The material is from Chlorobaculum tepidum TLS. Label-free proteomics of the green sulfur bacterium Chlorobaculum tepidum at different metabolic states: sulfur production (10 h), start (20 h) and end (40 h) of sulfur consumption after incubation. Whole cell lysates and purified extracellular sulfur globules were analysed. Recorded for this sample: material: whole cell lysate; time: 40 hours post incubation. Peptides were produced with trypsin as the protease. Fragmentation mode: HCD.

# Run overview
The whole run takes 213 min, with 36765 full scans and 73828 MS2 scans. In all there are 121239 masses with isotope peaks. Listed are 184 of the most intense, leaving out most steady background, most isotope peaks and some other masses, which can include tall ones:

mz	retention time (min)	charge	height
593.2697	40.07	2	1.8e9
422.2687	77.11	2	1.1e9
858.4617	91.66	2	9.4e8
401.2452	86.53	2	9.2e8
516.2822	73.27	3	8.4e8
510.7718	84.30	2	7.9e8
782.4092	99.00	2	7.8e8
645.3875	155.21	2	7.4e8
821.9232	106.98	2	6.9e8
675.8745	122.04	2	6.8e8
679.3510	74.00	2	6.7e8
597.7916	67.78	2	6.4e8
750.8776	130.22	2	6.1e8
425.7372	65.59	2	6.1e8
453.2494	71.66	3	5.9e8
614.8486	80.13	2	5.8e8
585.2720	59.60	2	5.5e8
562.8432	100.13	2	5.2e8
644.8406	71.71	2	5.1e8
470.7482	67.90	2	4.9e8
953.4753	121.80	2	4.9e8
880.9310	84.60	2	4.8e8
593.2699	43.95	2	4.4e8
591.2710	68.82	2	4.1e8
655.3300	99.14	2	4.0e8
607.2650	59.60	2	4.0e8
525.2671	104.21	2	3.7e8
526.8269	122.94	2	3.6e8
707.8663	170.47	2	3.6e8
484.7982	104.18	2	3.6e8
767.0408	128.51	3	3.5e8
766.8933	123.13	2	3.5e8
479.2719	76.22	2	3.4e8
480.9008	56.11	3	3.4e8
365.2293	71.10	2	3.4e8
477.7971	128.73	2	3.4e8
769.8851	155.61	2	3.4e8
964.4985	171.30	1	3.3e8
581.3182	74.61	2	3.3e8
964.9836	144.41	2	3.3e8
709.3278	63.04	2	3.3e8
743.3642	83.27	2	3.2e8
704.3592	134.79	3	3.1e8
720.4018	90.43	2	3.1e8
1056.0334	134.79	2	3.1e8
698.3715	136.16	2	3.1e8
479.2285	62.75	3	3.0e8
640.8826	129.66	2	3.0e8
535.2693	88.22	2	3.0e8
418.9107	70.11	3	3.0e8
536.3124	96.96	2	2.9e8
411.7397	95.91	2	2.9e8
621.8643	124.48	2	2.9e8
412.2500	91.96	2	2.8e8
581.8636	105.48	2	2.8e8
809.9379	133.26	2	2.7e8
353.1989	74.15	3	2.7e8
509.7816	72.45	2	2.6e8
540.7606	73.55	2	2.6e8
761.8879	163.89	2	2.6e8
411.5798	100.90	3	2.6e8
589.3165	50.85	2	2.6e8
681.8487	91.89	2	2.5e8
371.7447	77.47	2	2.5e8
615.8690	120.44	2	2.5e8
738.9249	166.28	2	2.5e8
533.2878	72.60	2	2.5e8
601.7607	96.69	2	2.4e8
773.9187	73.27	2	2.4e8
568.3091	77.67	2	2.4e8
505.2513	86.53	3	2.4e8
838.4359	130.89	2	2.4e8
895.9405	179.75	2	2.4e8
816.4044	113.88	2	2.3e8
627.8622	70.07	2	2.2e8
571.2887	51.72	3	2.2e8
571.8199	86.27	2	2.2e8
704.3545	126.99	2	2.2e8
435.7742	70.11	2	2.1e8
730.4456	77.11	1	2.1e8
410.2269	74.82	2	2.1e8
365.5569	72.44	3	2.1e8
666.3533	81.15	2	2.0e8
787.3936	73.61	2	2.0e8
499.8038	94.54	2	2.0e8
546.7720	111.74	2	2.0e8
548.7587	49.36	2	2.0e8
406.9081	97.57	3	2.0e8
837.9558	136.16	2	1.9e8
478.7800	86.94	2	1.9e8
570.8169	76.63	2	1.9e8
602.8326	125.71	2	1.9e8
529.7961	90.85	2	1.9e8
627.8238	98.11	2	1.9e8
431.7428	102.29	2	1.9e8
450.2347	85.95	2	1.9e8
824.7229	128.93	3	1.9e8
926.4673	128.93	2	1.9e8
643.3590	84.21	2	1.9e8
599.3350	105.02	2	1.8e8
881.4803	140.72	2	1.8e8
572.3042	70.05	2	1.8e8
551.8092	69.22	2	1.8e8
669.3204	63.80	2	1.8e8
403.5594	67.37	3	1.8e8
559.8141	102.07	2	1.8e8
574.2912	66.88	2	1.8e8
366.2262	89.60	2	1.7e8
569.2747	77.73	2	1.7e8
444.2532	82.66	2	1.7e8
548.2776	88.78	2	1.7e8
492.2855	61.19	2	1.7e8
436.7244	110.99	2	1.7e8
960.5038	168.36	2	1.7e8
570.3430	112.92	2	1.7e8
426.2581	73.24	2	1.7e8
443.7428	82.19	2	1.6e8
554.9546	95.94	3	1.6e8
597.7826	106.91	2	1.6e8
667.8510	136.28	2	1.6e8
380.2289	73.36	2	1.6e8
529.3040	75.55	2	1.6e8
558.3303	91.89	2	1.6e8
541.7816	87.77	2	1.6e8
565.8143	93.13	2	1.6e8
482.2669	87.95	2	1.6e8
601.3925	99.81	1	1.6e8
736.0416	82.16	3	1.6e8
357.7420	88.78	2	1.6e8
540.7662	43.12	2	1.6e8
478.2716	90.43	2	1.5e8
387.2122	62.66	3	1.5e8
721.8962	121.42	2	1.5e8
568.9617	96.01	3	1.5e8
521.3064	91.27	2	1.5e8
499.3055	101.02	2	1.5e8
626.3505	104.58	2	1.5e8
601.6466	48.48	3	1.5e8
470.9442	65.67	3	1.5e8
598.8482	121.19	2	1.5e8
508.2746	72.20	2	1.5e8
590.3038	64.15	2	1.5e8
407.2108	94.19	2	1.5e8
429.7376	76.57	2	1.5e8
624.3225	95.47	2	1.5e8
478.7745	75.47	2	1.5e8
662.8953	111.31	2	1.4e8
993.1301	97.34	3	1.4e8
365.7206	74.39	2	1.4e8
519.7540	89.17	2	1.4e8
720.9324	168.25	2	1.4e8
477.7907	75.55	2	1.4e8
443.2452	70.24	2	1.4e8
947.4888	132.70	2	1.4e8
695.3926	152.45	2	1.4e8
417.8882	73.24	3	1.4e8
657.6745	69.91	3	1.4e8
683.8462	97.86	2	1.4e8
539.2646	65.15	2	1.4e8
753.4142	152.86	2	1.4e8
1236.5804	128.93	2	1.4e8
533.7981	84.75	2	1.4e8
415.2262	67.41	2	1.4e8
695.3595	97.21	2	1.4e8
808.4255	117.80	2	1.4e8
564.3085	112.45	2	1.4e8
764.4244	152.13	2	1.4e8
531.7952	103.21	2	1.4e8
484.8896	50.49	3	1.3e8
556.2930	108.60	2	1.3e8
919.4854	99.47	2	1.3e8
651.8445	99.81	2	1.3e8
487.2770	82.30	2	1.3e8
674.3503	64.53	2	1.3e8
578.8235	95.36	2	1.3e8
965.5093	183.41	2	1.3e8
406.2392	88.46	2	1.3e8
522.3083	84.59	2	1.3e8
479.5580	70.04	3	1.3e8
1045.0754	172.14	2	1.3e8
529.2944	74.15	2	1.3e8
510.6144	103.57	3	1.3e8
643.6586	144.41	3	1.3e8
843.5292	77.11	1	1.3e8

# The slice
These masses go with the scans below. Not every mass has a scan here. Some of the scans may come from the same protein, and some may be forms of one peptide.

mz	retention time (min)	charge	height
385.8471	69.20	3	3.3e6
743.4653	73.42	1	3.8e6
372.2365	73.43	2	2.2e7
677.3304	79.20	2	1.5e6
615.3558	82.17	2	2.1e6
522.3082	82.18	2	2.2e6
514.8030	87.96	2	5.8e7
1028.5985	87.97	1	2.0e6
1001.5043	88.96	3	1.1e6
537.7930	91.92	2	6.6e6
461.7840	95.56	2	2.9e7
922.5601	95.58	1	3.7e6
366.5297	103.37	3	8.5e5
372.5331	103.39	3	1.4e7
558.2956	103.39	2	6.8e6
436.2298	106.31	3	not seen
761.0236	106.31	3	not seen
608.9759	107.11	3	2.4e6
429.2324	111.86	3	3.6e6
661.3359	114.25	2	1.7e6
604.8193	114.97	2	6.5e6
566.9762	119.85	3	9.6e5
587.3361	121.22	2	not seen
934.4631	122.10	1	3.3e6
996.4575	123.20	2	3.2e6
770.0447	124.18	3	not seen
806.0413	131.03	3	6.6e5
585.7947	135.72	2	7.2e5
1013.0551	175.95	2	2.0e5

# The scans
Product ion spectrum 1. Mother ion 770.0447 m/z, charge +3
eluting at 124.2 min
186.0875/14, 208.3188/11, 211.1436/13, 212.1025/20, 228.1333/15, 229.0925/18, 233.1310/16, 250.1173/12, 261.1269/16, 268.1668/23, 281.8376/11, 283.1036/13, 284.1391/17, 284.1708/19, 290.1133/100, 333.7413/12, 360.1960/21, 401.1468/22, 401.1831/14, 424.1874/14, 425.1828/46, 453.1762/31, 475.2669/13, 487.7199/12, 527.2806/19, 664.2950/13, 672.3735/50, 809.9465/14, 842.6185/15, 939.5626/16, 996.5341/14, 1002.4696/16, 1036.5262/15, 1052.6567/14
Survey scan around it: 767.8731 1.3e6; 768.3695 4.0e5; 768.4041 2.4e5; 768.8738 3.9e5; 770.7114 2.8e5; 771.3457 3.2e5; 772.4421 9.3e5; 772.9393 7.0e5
Matched peaks: none
Best candidate: unassigned

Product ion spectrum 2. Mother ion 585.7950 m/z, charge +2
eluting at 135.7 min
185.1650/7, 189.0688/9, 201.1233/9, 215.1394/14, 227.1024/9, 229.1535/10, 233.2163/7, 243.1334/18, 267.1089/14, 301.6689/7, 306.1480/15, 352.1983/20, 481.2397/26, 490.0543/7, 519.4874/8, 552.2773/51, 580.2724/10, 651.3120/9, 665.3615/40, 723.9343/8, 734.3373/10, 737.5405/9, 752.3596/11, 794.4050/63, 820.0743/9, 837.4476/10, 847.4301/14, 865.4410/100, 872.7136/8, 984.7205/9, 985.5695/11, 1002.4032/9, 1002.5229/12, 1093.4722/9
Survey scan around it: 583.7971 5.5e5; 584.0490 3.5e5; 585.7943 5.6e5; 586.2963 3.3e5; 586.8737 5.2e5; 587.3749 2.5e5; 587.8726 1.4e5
Matched peaks: 306.15 -> y3 +MGV; 215.14 -> b2 +TL; 352.20 -> b3 +H; 481.24 -> b4 +E; 552.28 -> b5 +A; 665.36 -> b6 +L; 794.41 -> b7 +E; 865.44 -> b8 +A; 847.43 -> b8-18; 837.45 -> a8; 189.07 -> internal MG; 243.13 -> internal LE; 267.11 -> internal HE
Best candidate: TLHEALEAMGV (near certain, 99%)
From: DNA repair protein RadA (radA, Q8KD59)

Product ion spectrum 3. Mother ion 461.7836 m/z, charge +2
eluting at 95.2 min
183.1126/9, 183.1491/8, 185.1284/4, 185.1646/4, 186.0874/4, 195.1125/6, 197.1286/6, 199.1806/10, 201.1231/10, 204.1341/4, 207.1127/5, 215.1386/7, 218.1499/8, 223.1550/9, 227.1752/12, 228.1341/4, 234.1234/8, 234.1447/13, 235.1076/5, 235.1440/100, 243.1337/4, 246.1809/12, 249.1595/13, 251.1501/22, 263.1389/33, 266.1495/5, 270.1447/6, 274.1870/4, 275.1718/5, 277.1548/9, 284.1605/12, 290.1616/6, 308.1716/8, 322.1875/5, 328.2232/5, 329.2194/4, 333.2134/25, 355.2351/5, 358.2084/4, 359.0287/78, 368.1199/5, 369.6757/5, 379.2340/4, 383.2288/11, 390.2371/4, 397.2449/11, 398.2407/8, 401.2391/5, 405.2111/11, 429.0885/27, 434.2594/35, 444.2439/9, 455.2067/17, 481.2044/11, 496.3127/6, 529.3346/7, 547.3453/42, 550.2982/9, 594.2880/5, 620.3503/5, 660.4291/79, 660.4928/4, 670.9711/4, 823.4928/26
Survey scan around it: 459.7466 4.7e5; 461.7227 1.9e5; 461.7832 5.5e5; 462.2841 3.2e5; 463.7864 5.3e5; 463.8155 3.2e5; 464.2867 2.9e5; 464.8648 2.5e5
Matched peaks: 246.18 -> y2 +VK; 333.21 -> y3 +S; 434.26 -> y4 +T; 547.35 -> y5 +L; 660.43 -> y6 +I; 823.49 -> y7 +Y; 263.14 -> b2 +VY; 529.33 -> y5-18; 358.21 -> b3-18; 235.14 -> a2; 197.13 -> internal LT-18; 199.18 -> internal IL-28; 215.14 -> internal LT; 227.18 -> internal IL; 249.16 -> internal YI-28; 277.15 -> internal YI; 328.22 -> internal ILT; 390.24 -> internal YIL; 401.24 -> internal LTSV
Best candidate: VYILTSVK (near certain, 99%)
From: Transcription elongation factor GreA (greA, Q8KCH5)

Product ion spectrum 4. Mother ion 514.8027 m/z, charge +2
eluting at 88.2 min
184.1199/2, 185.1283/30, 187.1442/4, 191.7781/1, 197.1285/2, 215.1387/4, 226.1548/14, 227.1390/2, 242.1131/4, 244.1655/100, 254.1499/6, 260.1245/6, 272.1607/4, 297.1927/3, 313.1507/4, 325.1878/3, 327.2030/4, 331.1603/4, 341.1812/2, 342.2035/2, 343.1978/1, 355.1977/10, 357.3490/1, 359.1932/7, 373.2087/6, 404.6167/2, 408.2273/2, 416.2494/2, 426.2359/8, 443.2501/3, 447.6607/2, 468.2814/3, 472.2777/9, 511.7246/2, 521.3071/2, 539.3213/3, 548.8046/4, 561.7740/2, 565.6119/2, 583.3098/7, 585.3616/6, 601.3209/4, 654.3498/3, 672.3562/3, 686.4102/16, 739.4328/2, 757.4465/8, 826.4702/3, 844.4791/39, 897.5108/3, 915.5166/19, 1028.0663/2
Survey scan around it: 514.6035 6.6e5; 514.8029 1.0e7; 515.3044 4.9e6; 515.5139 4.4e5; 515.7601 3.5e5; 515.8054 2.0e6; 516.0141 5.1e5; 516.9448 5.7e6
Matched peaks: 244.17 -> y2 +PK; 359.19 -> y3 +D; 472.28 -> y4 +L; 585.36 -> y5 +I; 686.41 -> y6 +T; 757.45 -> y7 +A; 844.48 -> y8 +S; 915.52 -> y9 +A; 185.13 -> b2 +LA; 272.16 -> b3 +S; 343.20 -> b4 +A; 226.15 -> y2-18; 227.14 -> y2-17; 341.18 -> y3-18; 739.43 -> y7-18; 826.47 -> y8-18; 897.51 -> y9-18; 254.15 -> b3-18; 325.19 -> b4-18; 426.24 -> b5-18; 539.32 -> b6-18; 187.14 -> internal TI-28; 197.13 -> internal TI-18; 215.14 -> internal TI; 242.11 -> internal SAT-18; 260.12 -> internal SAT; 331.16 -> internal ASAT; 342.20 -> internal ILD; 373.21 -> internal SATI; 443.25 -> internal TILD
Best candidate: LASATILDPK (near certain, 99%)
From: Transcription elongation factor GreA (greA, Q8KCH5)

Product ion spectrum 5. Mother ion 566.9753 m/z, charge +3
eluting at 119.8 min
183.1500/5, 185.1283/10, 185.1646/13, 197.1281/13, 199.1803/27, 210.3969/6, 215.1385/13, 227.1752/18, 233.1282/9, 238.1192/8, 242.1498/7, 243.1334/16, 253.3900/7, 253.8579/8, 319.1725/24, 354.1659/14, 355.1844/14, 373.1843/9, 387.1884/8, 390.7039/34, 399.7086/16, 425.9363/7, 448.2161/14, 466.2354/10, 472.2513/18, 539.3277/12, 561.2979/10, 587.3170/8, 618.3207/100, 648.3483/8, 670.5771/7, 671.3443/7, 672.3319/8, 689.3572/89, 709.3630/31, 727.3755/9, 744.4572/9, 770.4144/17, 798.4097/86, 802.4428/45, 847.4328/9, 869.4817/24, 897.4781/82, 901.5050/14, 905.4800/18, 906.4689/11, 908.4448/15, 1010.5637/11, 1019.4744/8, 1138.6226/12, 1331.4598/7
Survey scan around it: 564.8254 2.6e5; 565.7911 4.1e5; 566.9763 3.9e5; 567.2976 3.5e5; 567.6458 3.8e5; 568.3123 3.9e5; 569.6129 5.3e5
Matched peaks: 319.17 -> y3 +GSR; 448.22 -> y4 +E; 561.30 -> y5 +I; 618.32 -> y6 +G; 689.36 -> y7 +A; 802.44 -> y8 +L; 901.51 -> y9 +V; 373.18 -> b3 +RTD; 472.25 -> b4 +V; 727.38 -> b7 +PGT; 798.41 -> b8 +A; 399.71 -> b8^2+; 897.48 -> b9 +V; 1010.56 -> b10 +L; 1138.62 -> b12 +AG; 671.34 -> y7-18; 672.33 -> y7-17; 709.36 -> b7-18; 355.18 -> b7-18^2+; 390.70 -> b8-18^2+; 770.41 -> a8; 869.48 -> a9; 185.13 -> internal LA; 197.13 -> internal VP; 215.14 -> internal IE-28; 242.15 -> internal LAG; 243.13 -> internal IE; 387.19 -> internal IEGS
Best candidate: RTDVPGTAVLAGIEGSR (near certain, 99%)
From: DNA repair protein RadA (radA, Q8KD59)

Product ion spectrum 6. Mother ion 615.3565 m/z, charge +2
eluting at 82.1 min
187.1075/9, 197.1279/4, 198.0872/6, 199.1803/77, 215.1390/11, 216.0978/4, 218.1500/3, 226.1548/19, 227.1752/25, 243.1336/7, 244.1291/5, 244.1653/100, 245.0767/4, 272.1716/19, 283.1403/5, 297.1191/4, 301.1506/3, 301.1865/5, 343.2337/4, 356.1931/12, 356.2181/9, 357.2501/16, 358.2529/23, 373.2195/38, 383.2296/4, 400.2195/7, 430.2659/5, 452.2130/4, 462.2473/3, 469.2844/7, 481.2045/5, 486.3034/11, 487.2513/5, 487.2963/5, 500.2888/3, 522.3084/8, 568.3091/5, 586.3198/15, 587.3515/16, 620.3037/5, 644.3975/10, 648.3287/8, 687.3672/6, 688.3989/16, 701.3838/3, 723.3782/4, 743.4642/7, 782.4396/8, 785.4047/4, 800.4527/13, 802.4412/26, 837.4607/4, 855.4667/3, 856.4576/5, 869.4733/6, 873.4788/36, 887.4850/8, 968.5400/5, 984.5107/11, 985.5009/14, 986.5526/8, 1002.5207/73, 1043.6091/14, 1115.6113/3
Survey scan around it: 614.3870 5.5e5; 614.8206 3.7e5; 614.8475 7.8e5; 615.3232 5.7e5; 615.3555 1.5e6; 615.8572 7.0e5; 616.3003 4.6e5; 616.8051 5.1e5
Matched peaks: 244.17 -> y2 +PK; 343.23 -> y3 +V; 430.27 -> y4 +S; 644.40 -> y6 +TI; 743.46 -> y7 +V; 1043.61 -> y10 +GDK; 522.31 -> y10^2+; 187.11 -> b2 +SV; 244.13 -> b3 +G; 487.25 -> b5 +DK; 586.32 -> b6 +V; 687.37 -> b7 +T; 800.45 -> b8 +I; 887.49 -> b9 +S; 986.55 -> b10 +V; 226.15 -> y2-18; 568.31 -> b6-18; 782.44 -> b8-18; 869.47 -> b9-18; 968.54 -> b10-18; 301.15 -> internal GDK; 400.22 -> internal VGDK
Best candidate: SVGDKVTISVPK (near certain, 99%)
From: Transcription elongation factor GreA (greA, Q8KCH5)
Likely co-fragmented peptide: LIEANTTIPTR (2+, m/z 614.85): 227.18 -> b2; 356.22 -> b3; 373.22 -> y3; 486.30 -> y4; 587.35 -> y5; 688.40 -> y6; 802.44 -> y7; 873.48 -> y8; 1002.52 -> y9; 1115.61 -> y10

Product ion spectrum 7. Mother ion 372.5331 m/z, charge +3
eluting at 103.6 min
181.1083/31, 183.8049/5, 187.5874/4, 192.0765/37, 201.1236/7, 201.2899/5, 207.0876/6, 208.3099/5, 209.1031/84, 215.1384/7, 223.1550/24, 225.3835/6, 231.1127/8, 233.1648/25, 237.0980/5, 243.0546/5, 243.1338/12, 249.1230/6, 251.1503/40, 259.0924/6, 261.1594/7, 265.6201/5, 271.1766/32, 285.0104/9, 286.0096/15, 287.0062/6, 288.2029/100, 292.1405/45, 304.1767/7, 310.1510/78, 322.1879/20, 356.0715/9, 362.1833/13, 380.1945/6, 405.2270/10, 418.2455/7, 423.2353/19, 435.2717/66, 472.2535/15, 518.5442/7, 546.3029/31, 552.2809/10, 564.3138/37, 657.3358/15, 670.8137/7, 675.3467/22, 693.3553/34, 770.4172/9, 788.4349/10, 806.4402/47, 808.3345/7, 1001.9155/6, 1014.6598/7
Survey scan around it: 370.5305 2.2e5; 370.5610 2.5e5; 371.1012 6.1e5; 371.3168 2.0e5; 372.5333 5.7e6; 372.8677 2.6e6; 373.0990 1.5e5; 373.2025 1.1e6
Matched peaks: 288.20 -> y2 +LR; 435.27 -> y3 +F; 564.31 -> y4 +E; 693.36 -> y5 +E; 806.44 -> y6 +L; 472.25 -> y7^2+ +H; 310.15 -> b3 +TAH; 423.24 -> b4 +L; 552.28 -> b5 +E; 271.18 -> y2-17; 418.25 -> y3-17; 546.30 -> y4-18; 675.35 -> y5-18; 788.43 -> y6-18; 292.14 -> b3-18; 405.23 -> b4-18; 181.11 -> internal AH-28; 209.10 -> internal AH; 215.14 -> internal LE-28; 223.16 -> internal HL-28; 233.16 -> internal FL-28; 243.13 -> internal LE; 251.15 -> internal HL; 259.09 -> internal EE; 261.16 -> internal FL; 322.19 -> internal AHL; 362.18 -> internal HLE-18; 380.19 -> internal HLE
Best candidate: TAHLEEFLR (near certain, 99%)
From: Translation initiation factor IF-3 (infC, Q8KAM9)

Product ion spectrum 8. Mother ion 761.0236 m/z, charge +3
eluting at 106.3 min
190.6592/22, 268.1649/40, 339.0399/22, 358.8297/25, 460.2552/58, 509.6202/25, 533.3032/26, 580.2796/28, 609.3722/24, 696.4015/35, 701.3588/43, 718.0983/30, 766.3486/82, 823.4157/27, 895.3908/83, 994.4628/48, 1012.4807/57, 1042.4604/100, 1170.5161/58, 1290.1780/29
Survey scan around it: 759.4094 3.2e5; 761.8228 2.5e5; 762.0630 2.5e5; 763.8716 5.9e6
Matched peaks: 580.28 -> y4; 766.35 -> y6 +GE; 895.39 -> y7 +E; 1042.46 -> y8 +F; 1170.52 -> y9 +Q; 1012.48 -> b9; 994.46 -> b9-18
Best candidate: ALEHM[Oxidation]VDTVVQFEGENYQR (very likely, 90%)
From: DNA repair protein RadA (radA, Q8KD59)

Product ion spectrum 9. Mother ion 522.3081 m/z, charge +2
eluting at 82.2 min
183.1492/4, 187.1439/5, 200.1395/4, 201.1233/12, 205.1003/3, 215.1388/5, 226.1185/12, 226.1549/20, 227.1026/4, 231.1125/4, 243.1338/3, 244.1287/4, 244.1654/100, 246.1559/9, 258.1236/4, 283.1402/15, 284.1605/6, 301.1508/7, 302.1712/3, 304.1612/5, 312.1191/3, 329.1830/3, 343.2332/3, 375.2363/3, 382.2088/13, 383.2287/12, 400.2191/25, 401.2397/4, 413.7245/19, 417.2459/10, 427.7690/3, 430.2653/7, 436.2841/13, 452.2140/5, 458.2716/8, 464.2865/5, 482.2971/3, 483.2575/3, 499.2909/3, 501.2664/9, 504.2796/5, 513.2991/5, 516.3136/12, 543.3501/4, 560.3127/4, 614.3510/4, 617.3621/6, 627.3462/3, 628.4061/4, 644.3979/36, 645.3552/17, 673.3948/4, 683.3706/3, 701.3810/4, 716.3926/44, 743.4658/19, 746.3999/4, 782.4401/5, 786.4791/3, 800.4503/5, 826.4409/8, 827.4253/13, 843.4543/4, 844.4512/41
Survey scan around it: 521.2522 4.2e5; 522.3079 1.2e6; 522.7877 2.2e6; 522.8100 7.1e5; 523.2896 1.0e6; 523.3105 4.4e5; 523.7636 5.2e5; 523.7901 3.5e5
Relative to scan 6, this peptide measures about 186.10 Da lighter. The two peak together, so the shorter may have broken off the longer in the ion source. The peaks in common include scan 6's y2, y3, y4, y6 and y7. Shifted by that mass: that scan's b5 to 301.15 (b3 here), b6 to 400.22 (b4 here), b7 to 501.27 (b5 here), b8 to 614.35 (b6 here), b9 to 701.38 (b7 here).
Matched peaks: 244.17 -> y2 +PK; 343.23 -> y3 +V; 430.27 -> y4 +S; 543.35 -> y5 +I; 644.40 -> y6 +T; 743.47 -> y7 +V; 436.28 -> y8^2+ +K; 301.15 -> b3 +GDK; 400.22 -> b4 +V; 501.27 -> b5 +T; 614.35 -> b6 +I; 701.38 -> b7 +S; 800.45 -> b8 +V; 226.15 -> y2-18; 427.77 -> y8-17^2+; 283.14 -> b3-18; 382.21 -> b4-18; 483.26 -> b5-18; 683.37 -> b7-18; 782.44 -> b8-18; 513.30 -> precursor-18^2+; 187.14 -> internal TI-28; 201.12 -> internal VT; 215.14 -> internal TI; 244.13 -> internal DK; 284.16 -> internal SVP; 302.17 -> internal TIS; 401.24 -> internal VTIS
Best candidate: GDKVTISVPK (near certain, 99%)
From: Transcription elongation factor GreA (greA, Q8KCH5)

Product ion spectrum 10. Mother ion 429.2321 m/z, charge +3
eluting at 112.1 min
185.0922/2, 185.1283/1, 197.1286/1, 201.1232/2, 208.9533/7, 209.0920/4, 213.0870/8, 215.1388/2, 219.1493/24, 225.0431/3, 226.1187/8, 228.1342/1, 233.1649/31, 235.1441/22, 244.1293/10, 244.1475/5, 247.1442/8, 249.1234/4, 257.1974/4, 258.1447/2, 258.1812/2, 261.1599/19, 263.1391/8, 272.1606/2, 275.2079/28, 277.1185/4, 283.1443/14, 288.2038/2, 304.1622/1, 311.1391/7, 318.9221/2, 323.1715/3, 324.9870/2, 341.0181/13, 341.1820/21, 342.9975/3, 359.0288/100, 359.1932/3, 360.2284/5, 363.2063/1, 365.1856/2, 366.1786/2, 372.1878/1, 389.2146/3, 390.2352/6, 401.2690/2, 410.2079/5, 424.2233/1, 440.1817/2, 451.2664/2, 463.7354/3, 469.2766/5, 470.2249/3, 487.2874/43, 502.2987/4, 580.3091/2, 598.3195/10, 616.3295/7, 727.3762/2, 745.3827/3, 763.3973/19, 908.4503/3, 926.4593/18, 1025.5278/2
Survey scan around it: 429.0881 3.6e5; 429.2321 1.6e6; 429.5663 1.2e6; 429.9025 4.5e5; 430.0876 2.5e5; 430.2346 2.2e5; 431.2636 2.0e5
Matched peaks: 275.21 -> y2 +KK; 390.24 -> y3 +D; 487.29 -> y4 +P; 244.15 -> y4^2+; 616.33 -> y5 +E; 763.40 -> y6 +F; 926.46 -> y7 +Y; 463.74 -> y7^2+; 1025.53 -> y8 +V; 261.16 -> b2 +LF; 360.23 -> b3 +V; 257.20 -> y2-18; 258.18 -> y2-17; 469.28 -> y4-18; 235.14 -> y4-18^2+; 598.32 -> y5-18; 745.38 -> y6-18; 908.45 -> y7-18; 233.16 -> a2; 185.09 -> internal PD-28; 213.09 -> internal PD; 219.15 -> internal FV-28; 244.13 -> internal DK; 247.14 -> internal FV; 249.12 -> internal FE-28; 263.14 -> internal VY; 277.12 -> internal FE; 283.14 -> internal YF-28; 311.14 -> internal YF; 341.18 -> internal PDK; 410.21 -> internal FVY; 440.18 -> internal YFE; 470.22 -> internal EPDK
Best candidate: LFVYFEPDKK (near certain, 99%)
From: Translation initiation factor IF-3 (infC, Q8KAM9)

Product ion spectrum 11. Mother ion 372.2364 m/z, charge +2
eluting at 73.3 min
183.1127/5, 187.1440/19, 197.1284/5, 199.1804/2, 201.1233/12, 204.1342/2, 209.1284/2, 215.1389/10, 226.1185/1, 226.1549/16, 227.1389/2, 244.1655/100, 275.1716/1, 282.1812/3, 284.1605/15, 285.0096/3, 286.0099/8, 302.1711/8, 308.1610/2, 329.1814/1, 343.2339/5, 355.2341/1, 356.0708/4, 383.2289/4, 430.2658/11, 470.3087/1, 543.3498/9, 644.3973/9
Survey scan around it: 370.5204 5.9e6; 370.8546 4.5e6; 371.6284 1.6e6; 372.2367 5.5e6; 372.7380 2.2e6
Compared with scan 9, this peptide measures about 300.14 Da lighter. Shared peaks include scan 9's y2, y3, y4, y5 and y6. Shifted by that mass: that scan's b5 to 201.12 (b2 here).
Matched peaks: 244.17 -> y2 +PK; 343.23 -> y3 +V; 430.27 -> y4 +S; 543.35 -> y5 +I; 644.40 -> y6 +T; 201.12 -> b2 +VT; 226.15 -> y2-18; 227.14 -> y2-17; 183.11 -> b2-18; 383.23 -> b4-18; 187.14 -> internal TI-28; 197.13 -> internal VP; 215.14 -> internal TI; 284.16 -> internal SVP; 302.17 -> internal TIS
Best candidate: VTISVPK (near certain, 99%)
From: Transcription elongation factor GreA (greA, Q8KCH5)

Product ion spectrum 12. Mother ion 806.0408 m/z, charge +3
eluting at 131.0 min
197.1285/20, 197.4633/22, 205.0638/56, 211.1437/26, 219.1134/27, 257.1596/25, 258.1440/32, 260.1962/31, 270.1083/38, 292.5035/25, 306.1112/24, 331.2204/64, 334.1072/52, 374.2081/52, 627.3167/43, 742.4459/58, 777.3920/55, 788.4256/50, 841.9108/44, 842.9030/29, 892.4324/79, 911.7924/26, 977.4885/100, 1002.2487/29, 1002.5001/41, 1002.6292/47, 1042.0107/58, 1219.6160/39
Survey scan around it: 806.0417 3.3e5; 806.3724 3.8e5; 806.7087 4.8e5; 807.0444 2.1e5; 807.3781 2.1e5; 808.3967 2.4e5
Matched peaks: 331.22 -> y2 +RR; 627.32 -> y10^2+; 777.39 -> y13^2+ +VSN; 841.91 -> y14^2+ +E; 892.43 -> y15^2+ +T; 977.49 -> y17^2+ +GL; 1042.01 -> y18^2+ +E; 205.06 -> b2 +M[Oxidation]G; 334.11 -> b3 +E; 270.11 -> b3-64; 306.11 -> a3
Best candidate: M[Oxidation]GEEGLTEVSNPSEFFISDRR (very likely, 90%)
From: DNA repair protein RadA (radA, Q8KD59)

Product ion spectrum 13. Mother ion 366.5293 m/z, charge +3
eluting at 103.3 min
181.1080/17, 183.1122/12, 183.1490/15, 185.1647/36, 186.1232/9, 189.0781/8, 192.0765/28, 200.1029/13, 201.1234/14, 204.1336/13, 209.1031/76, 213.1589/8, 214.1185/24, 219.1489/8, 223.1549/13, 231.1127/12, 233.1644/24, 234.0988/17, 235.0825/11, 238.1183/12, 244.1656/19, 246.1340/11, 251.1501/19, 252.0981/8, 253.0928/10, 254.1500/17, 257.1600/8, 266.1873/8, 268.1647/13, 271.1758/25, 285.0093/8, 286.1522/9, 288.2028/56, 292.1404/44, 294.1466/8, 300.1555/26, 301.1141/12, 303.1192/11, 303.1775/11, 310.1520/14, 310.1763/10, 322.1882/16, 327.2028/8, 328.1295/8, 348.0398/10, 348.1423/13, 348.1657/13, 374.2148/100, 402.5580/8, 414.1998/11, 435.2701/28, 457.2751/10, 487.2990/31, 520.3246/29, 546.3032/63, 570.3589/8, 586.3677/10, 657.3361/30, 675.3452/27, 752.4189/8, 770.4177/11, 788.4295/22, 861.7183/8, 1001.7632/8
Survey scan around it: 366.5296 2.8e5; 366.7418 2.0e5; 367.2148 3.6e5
Relative to scan 7, this peptide measures about 18.01 Da lighter. The peaks in common include that scan's b3, y2 and y3. Moved by the same mass: scan 7's y4 to 546.30, y5 to 675.35, y6 to 788.43.
Matched peaks: 288.20 -> y2 +LR; 435.27 -> y3 +F; 546.30 -> y4 +E[Dehydrated]; 675.35 -> y5 +E; 788.43 -> y6 +L; 310.15 -> b3 +TAH; 271.18 -> y2-17; 657.34 -> y5-18; 770.42 -> y6-18; 292.14 -> b3-18; 322.19 -> internal AHL
Best candidate: TAHLEE[Dehydrated]FLR (likely, 80%); TAHLE[Dehydrated]EFLR (long shot, 5%)
The doubt is over which residue is modified.
From: Translation initiation factor IF-3 (infC, Q8KAM9)

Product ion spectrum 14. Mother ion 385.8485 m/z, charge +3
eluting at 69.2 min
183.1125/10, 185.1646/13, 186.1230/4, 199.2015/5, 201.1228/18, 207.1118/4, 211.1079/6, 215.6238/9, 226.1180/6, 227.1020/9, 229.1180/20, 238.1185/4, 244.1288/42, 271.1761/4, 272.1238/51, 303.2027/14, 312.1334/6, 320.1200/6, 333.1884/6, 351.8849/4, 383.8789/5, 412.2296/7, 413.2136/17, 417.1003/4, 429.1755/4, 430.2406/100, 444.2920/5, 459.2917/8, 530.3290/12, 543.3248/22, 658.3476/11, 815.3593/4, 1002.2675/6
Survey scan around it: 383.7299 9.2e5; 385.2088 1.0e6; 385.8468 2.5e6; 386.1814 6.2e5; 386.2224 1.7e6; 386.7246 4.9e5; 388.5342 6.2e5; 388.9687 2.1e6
Matched peaks: none
Best candidate: no reliable match

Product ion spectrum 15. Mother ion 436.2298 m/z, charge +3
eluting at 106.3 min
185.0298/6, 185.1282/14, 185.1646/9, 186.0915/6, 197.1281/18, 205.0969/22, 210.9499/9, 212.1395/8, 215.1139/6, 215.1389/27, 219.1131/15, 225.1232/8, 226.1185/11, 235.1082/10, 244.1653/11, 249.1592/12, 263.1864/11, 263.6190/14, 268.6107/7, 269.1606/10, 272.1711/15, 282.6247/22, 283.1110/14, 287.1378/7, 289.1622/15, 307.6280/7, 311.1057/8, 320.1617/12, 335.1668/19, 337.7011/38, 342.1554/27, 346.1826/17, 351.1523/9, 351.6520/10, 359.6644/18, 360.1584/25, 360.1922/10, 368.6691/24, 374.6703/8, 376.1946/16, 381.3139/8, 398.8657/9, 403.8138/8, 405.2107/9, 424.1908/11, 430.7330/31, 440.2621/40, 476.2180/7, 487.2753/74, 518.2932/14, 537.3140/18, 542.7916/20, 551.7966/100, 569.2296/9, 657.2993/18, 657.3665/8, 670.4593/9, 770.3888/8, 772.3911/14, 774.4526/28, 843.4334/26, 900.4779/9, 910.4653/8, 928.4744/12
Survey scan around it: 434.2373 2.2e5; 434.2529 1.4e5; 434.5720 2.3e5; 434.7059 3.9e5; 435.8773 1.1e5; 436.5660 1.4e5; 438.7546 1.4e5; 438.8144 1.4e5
Matched peaks: 405.21 -> y3 +TER; 518.29 -> y4 +L; 337.70 -> y5^2+ +R; 430.73 -> y7^2+ +AD; 487.28 -> y8^2+ +L; 551.80 -> y9^2+ +E; 205.10 -> b2 +GF; 287.14 -> y2-17; 657.37 -> y5-17; 772.39 -> y6-17; 843.43 -> y7-17; 542.79 -> y9-18^2+
Best candidate: GFELADRLTER (near certain, 99%)
From: Translation initiation factor IF-3 (infC, Q8KAM9)

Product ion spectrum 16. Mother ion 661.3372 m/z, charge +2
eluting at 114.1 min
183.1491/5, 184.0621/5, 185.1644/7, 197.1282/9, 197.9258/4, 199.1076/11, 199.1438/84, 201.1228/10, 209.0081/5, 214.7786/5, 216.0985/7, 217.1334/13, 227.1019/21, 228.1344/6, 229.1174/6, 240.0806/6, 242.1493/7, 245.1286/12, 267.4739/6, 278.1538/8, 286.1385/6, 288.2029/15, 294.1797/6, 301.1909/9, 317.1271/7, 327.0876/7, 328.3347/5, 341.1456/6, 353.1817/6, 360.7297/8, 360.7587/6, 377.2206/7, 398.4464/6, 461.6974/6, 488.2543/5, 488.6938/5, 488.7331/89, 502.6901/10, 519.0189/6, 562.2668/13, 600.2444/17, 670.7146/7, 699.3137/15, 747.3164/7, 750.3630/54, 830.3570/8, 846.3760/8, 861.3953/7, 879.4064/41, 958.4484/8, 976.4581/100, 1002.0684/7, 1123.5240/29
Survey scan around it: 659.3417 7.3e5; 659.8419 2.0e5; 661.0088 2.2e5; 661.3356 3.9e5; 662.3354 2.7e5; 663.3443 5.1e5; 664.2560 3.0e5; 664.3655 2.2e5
Matched peaks: 278.15 -> y2 +MK; 377.22 -> y3 +V; 750.36 -> y7; 879.41 -> y8 +E; 976.46 -> y9 +P; 488.73 -> y9^2+; 1123.52 -> y10 +F; 562.27 -> y10^2+; 199.14 -> b2 +VV; 488.25 -> y4-17; 861.40 -> y8-18; 958.45 -> y9-18; 199.11 -> internal PE-28; 217.13 -> internal FP-28; 227.10 -> internal PE; 228.13 -> internal QV; 245.13 -> internal FP; 317.13 -> internal GMQ; 341.15 -> internal PEGG; 600.24 -> internal PEGGMQ
Best candidate: VVFPEGGMQVMK (near certain, 99%)
From: Translation initiation factor IF-3 (infC, Q8KAM9)

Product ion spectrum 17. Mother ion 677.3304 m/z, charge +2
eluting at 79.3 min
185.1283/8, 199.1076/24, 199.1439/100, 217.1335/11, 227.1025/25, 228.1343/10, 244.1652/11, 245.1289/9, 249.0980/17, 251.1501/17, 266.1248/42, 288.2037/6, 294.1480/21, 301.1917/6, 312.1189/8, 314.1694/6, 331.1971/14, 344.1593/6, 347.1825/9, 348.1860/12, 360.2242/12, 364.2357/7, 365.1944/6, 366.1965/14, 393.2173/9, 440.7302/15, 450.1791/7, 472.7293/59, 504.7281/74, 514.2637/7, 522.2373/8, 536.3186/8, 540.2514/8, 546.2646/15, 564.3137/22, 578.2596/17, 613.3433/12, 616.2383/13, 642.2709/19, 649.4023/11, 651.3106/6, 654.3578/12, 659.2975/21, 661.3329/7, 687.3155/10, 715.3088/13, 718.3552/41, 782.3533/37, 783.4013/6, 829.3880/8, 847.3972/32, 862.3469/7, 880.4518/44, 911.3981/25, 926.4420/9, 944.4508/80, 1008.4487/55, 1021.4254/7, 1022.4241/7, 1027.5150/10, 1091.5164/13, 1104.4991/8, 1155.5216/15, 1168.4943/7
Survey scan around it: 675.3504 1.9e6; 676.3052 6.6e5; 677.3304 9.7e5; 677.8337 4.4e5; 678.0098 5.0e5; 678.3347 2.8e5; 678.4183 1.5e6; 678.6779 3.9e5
Against scan 16, this peptide measures about 31.99 Da heavier. Recurring here: scan 16's b2. Shifted by that mass, divided by the ion's charge: scan 16's y7 to 782.35, y8 to 911.40, y9 to 1008.45, y9^2+ to 504.73, y10 to 1155.52.
Matched peaks: 294.15 -> y2 +M[Oxidation]K; 393.22 -> y3 +V; 782.35 -> y7; 911.40 -> y8 +E; 1008.45 -> y9 +P; 504.73 -> y9^2+; 1155.52 -> y10 +F; 578.26 -> y10^2+; 199.14 -> b2 +VV; 661.33 -> y6-64; 718.36 -> y7-64; 847.40 -> y8-64; 944.45 -> y9-64; 472.73 -> y9-64^2+; 1091.52 -> y10-64; 546.26 -> y10-64^2+; 616.24 -> internal PEGGM[Oxidation]Q
Best candidate: VVFPEGGM[Oxidation]QVM[Oxidation]K (near certain, 99%)
From: Translation initiation factor IF-3 (infC, Q8KAM9)

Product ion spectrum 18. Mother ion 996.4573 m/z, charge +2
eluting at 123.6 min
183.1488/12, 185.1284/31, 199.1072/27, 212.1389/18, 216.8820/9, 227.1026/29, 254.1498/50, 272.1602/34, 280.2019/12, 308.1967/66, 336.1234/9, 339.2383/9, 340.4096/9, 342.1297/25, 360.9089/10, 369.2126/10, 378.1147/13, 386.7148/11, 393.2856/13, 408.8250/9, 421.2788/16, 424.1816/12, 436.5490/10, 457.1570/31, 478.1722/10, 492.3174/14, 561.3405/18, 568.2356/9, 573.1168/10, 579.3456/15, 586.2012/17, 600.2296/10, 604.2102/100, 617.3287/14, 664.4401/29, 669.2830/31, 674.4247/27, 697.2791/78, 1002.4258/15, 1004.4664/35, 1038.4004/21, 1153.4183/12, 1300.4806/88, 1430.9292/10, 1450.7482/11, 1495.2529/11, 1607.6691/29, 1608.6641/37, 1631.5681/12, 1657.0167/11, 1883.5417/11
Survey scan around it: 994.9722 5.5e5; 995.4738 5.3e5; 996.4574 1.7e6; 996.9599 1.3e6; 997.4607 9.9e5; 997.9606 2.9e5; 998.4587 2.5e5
Matched peaks: 378.11 -> y3 +DDE; 604.21 -> y5 +PE; 1300.48 -> y12; 1607.67 -> y15 +PPL; 185.13 -> b2 +IA; 272.16 -> b3 +S; 579.35 -> b6 +LPP; 586.20 -> y5-18; 254.15 -> b3-18; 561.34 -> b6-18; 674.42 -> b7-18; 308.20 -> internal LPP; 342.13 -> internal PED; 369.21 -> internal ASLP; 421.28 -> internal LPPL; 424.18 -> internal PPDN; 457.16 -> internal PEDD; 568.24 -> internal PPDNSG; 600.23 -> internal PDNSGE; 617.33 -> internal PPLPPD; 1608.66 -> y15 isotope
Best candidate: IASLPPLPPDNSGEPEDDE (very likely, 90%)
From: Translation initiation factor IF-3 (infC, Q8KAM9)

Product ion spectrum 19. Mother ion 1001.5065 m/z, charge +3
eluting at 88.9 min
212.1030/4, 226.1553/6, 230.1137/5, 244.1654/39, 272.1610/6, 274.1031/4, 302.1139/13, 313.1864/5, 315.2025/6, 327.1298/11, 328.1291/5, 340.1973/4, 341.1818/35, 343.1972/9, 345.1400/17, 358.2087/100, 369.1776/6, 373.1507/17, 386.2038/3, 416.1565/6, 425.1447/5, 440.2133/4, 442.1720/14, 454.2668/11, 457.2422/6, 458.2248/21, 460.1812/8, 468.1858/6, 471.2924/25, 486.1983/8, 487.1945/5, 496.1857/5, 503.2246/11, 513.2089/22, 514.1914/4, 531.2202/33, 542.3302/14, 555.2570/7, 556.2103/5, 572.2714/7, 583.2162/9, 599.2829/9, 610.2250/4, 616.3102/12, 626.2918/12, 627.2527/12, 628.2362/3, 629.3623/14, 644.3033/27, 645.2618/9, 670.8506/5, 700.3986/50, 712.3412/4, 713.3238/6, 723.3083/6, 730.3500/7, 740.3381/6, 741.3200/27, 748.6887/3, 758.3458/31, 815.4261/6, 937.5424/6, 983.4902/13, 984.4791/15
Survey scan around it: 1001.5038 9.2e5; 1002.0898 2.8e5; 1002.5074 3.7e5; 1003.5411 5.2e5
Matched peaks: none
Best candidate: not identified

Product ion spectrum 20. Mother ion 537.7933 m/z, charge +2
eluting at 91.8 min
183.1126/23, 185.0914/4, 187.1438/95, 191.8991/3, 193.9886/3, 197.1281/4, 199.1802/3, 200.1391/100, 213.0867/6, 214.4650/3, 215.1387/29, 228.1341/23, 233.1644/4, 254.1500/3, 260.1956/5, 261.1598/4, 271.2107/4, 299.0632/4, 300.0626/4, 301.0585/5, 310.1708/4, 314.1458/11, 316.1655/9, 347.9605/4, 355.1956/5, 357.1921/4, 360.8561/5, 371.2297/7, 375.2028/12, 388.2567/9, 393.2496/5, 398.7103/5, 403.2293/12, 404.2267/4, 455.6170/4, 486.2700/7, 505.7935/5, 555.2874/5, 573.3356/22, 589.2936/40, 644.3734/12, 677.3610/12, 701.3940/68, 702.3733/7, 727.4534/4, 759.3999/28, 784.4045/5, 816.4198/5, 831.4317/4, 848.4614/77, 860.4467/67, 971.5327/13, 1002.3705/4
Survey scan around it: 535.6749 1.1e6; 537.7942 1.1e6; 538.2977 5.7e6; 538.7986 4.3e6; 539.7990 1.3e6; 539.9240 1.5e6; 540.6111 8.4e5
Matched peaks: 403.23 -> y3 +LDR; 589.29 -> y5 +GE; 702.37 -> y6 +I; 759.40 -> y7 +G; 860.45 -> y8 +T; 215.14 -> b2 +TL; 197.13 -> b2-18; 355.20 -> b4-18; 187.14 -> a2
Best candidate: TLTGIGELDR (near certain, 99%)
From: DNA repair protein RadA (radA, Q8KD59)
Likely co-fragmented peptide: NLFGAGQQLK (2+, m/z 538.30): 228.13 -> b2; 260.20 -> y2; 375.20 -> b3; 388.26 -> y3; 573.34 -> y5; 644.37 -> y6; 701.39 -> y7; 848.46 -> y8

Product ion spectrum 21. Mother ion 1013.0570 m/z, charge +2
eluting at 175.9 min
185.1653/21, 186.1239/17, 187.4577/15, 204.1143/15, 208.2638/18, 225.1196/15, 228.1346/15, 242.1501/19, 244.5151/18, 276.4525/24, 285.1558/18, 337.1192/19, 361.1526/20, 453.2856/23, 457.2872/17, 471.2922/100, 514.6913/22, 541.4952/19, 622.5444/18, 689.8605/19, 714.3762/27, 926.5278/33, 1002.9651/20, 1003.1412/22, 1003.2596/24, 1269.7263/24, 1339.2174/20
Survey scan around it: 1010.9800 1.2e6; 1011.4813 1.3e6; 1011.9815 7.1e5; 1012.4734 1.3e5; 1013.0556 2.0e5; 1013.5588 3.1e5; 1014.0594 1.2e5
Matched peaks: 471.29 -> y5; 714.38 -> y8 +GGE; 926.53 -> y10 +LV; 186.12 -> y2-18; 185.17 -> a2; 228.13 -> internal LGG; 285.16 -> internal LGGG
Best candidate: VLGGGLMEASAILVGGEPGIGK (toss-up, 60%)
From: DNA repair protein RadA (radA, Q8KD59), if the peptide is right

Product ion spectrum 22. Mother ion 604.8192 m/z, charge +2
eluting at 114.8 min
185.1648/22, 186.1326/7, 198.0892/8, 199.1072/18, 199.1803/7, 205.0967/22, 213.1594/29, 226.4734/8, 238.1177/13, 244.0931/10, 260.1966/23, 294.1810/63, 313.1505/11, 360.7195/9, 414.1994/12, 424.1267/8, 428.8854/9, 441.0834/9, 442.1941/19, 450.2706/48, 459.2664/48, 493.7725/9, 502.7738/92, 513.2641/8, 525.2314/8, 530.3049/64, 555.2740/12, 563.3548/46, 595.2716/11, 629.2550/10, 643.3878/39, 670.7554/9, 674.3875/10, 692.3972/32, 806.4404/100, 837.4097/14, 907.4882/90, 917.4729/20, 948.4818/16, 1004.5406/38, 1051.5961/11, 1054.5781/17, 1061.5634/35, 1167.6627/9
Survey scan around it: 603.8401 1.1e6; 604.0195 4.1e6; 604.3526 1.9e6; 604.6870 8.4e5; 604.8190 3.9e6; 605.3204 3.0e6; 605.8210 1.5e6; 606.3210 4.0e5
Matched peaks: 294.18 -> y2 +FK; 450.27 -> y4 +GV; 563.35 -> y5 +I; 692.40 -> y6 +E; 806.44 -> y7 +N; 907.49 -> y8 +T; 1004.54 -> y9 +P; 502.77 -> y9^2+; 1061.56 -> y10 +G; 205.10 -> b2 +FG; 674.39 -> y6-18; 493.77 -> y9-18^2+; 629.26 -> b6-17; 199.11 -> internal PT; 244.09 -> internal NE; 313.15 -> internal PTN; 414.20 -> internal NEIG; 442.19 -> internal PTNE; 555.27 -> internal PTNEI
Best candidate: FGPTNEIGVFK (near certain, 99%)
From: DNA repair protein RadA (radA, Q8KD59)

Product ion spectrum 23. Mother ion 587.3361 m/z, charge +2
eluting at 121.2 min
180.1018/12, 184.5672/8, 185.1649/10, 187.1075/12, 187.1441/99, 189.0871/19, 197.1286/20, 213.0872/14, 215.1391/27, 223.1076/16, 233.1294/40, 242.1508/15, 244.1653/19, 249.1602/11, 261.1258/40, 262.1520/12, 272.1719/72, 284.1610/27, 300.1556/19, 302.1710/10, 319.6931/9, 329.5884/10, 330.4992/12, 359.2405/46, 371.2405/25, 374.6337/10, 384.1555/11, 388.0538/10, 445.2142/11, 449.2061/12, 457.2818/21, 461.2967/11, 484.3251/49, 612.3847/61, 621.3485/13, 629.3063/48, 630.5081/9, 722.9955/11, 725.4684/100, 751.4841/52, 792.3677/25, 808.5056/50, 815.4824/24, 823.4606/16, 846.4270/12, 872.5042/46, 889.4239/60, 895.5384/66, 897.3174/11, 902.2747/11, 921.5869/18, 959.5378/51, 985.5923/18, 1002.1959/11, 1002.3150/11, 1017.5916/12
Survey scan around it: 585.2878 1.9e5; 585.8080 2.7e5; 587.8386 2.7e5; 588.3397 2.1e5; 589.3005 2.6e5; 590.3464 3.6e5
Matched peaks: 272.17 -> y2 +PR; 371.24 -> y3 +V; 484.33 -> y4 +L; 612.38 -> y5 +Q; 725.47 -> y6 +L; 872.50 -> y7 +M[Oxidation]; 985.59 -> y8 +L; 189.09 -> b2 +ST; 302.17 -> b3 +L; 449.21 -> b4 +M[Oxidation]; 808.51 -> y7-64; 921.59 -> y8-64; 284.16 -> b3-18
Best candidate: STLM[Oxidation]LQLVPR (near certain, 99%)
From: DNA repair protein RadA (radA, Q8KD59)

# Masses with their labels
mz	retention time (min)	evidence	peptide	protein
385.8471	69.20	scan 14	unlabelled	-
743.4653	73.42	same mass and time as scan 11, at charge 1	VTISVPK	greA
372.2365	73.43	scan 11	VTISVPK	greA
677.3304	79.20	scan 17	VVFPEGGM[Oxidation]QVM[Oxidation]K	infC
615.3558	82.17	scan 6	SVGDKVTISVPK	greA
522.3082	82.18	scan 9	GDKVTISVPK	greA
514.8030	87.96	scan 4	LASATILDPK	greA
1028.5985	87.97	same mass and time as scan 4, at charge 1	LASATILDPK	greA
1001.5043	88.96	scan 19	unlabelled	-
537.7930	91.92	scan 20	TLTGIGELDR	radA
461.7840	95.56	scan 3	VYILTSVK	greA
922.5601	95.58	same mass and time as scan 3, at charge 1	VYILTSVK	greA
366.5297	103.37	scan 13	TAHLEE[Dehydrated]FLR (site uncertain)	infC
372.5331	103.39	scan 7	TAHLEEFLR	infC
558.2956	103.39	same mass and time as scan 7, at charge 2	TAHLEEFLR	infC
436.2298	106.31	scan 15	GFELADRLTER	infC
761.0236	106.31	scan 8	ALEHM[Oxidation]VDTVVQFEGENYQR	radA
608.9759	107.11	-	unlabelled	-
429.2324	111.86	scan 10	LFVYFEPDKK	infC
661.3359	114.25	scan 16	VVFPEGGMQVMK	infC
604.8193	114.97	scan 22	FGPTNEIGVFK	radA
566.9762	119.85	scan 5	RTDVPGTAVLAGIEGSR	radA
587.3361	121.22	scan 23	STLM[Oxidation]LQLVPR	radA
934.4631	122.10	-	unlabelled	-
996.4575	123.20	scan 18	IASLPPLPPDNSGEPEDDE	infC
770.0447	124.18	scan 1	unlabelled	-
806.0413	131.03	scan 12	M[Oxidation]GEEGLTEVSNPSEFFISDRR	radA
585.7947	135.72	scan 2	TLHEALEAMGV	radA
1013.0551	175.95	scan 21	VLGGGLMEASAILVGGEPGIGK (uncertain)	radA, if the peptide is right

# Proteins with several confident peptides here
- Scans 2, 5, 8, 12, 20, 22 and 23: 7 peptides of DNA repair protein RadA (radA, Q8KD59). These scans cover residues 71-80, 103-112, 225-243, 254-301 and 446-456 of its 456 residues. Scan 21 may belong here too.
- Scans 3, 4, 6, 9 and 11: 5 peptides of Transcription elongation factor GreA (greA, Q8KCH5). These scans cover residues 70-79, 86-93 and 135-146 of its 159 residues.
- Scans 7, 10, 13, 15, 16, 17 and 18: 5 peptides of Translation initiation factor IF-3 (infC, Q8KAM9). These scans cover residues 29-40, 113-121, 143-153, 171-180 and 195-213 of its 213 residues.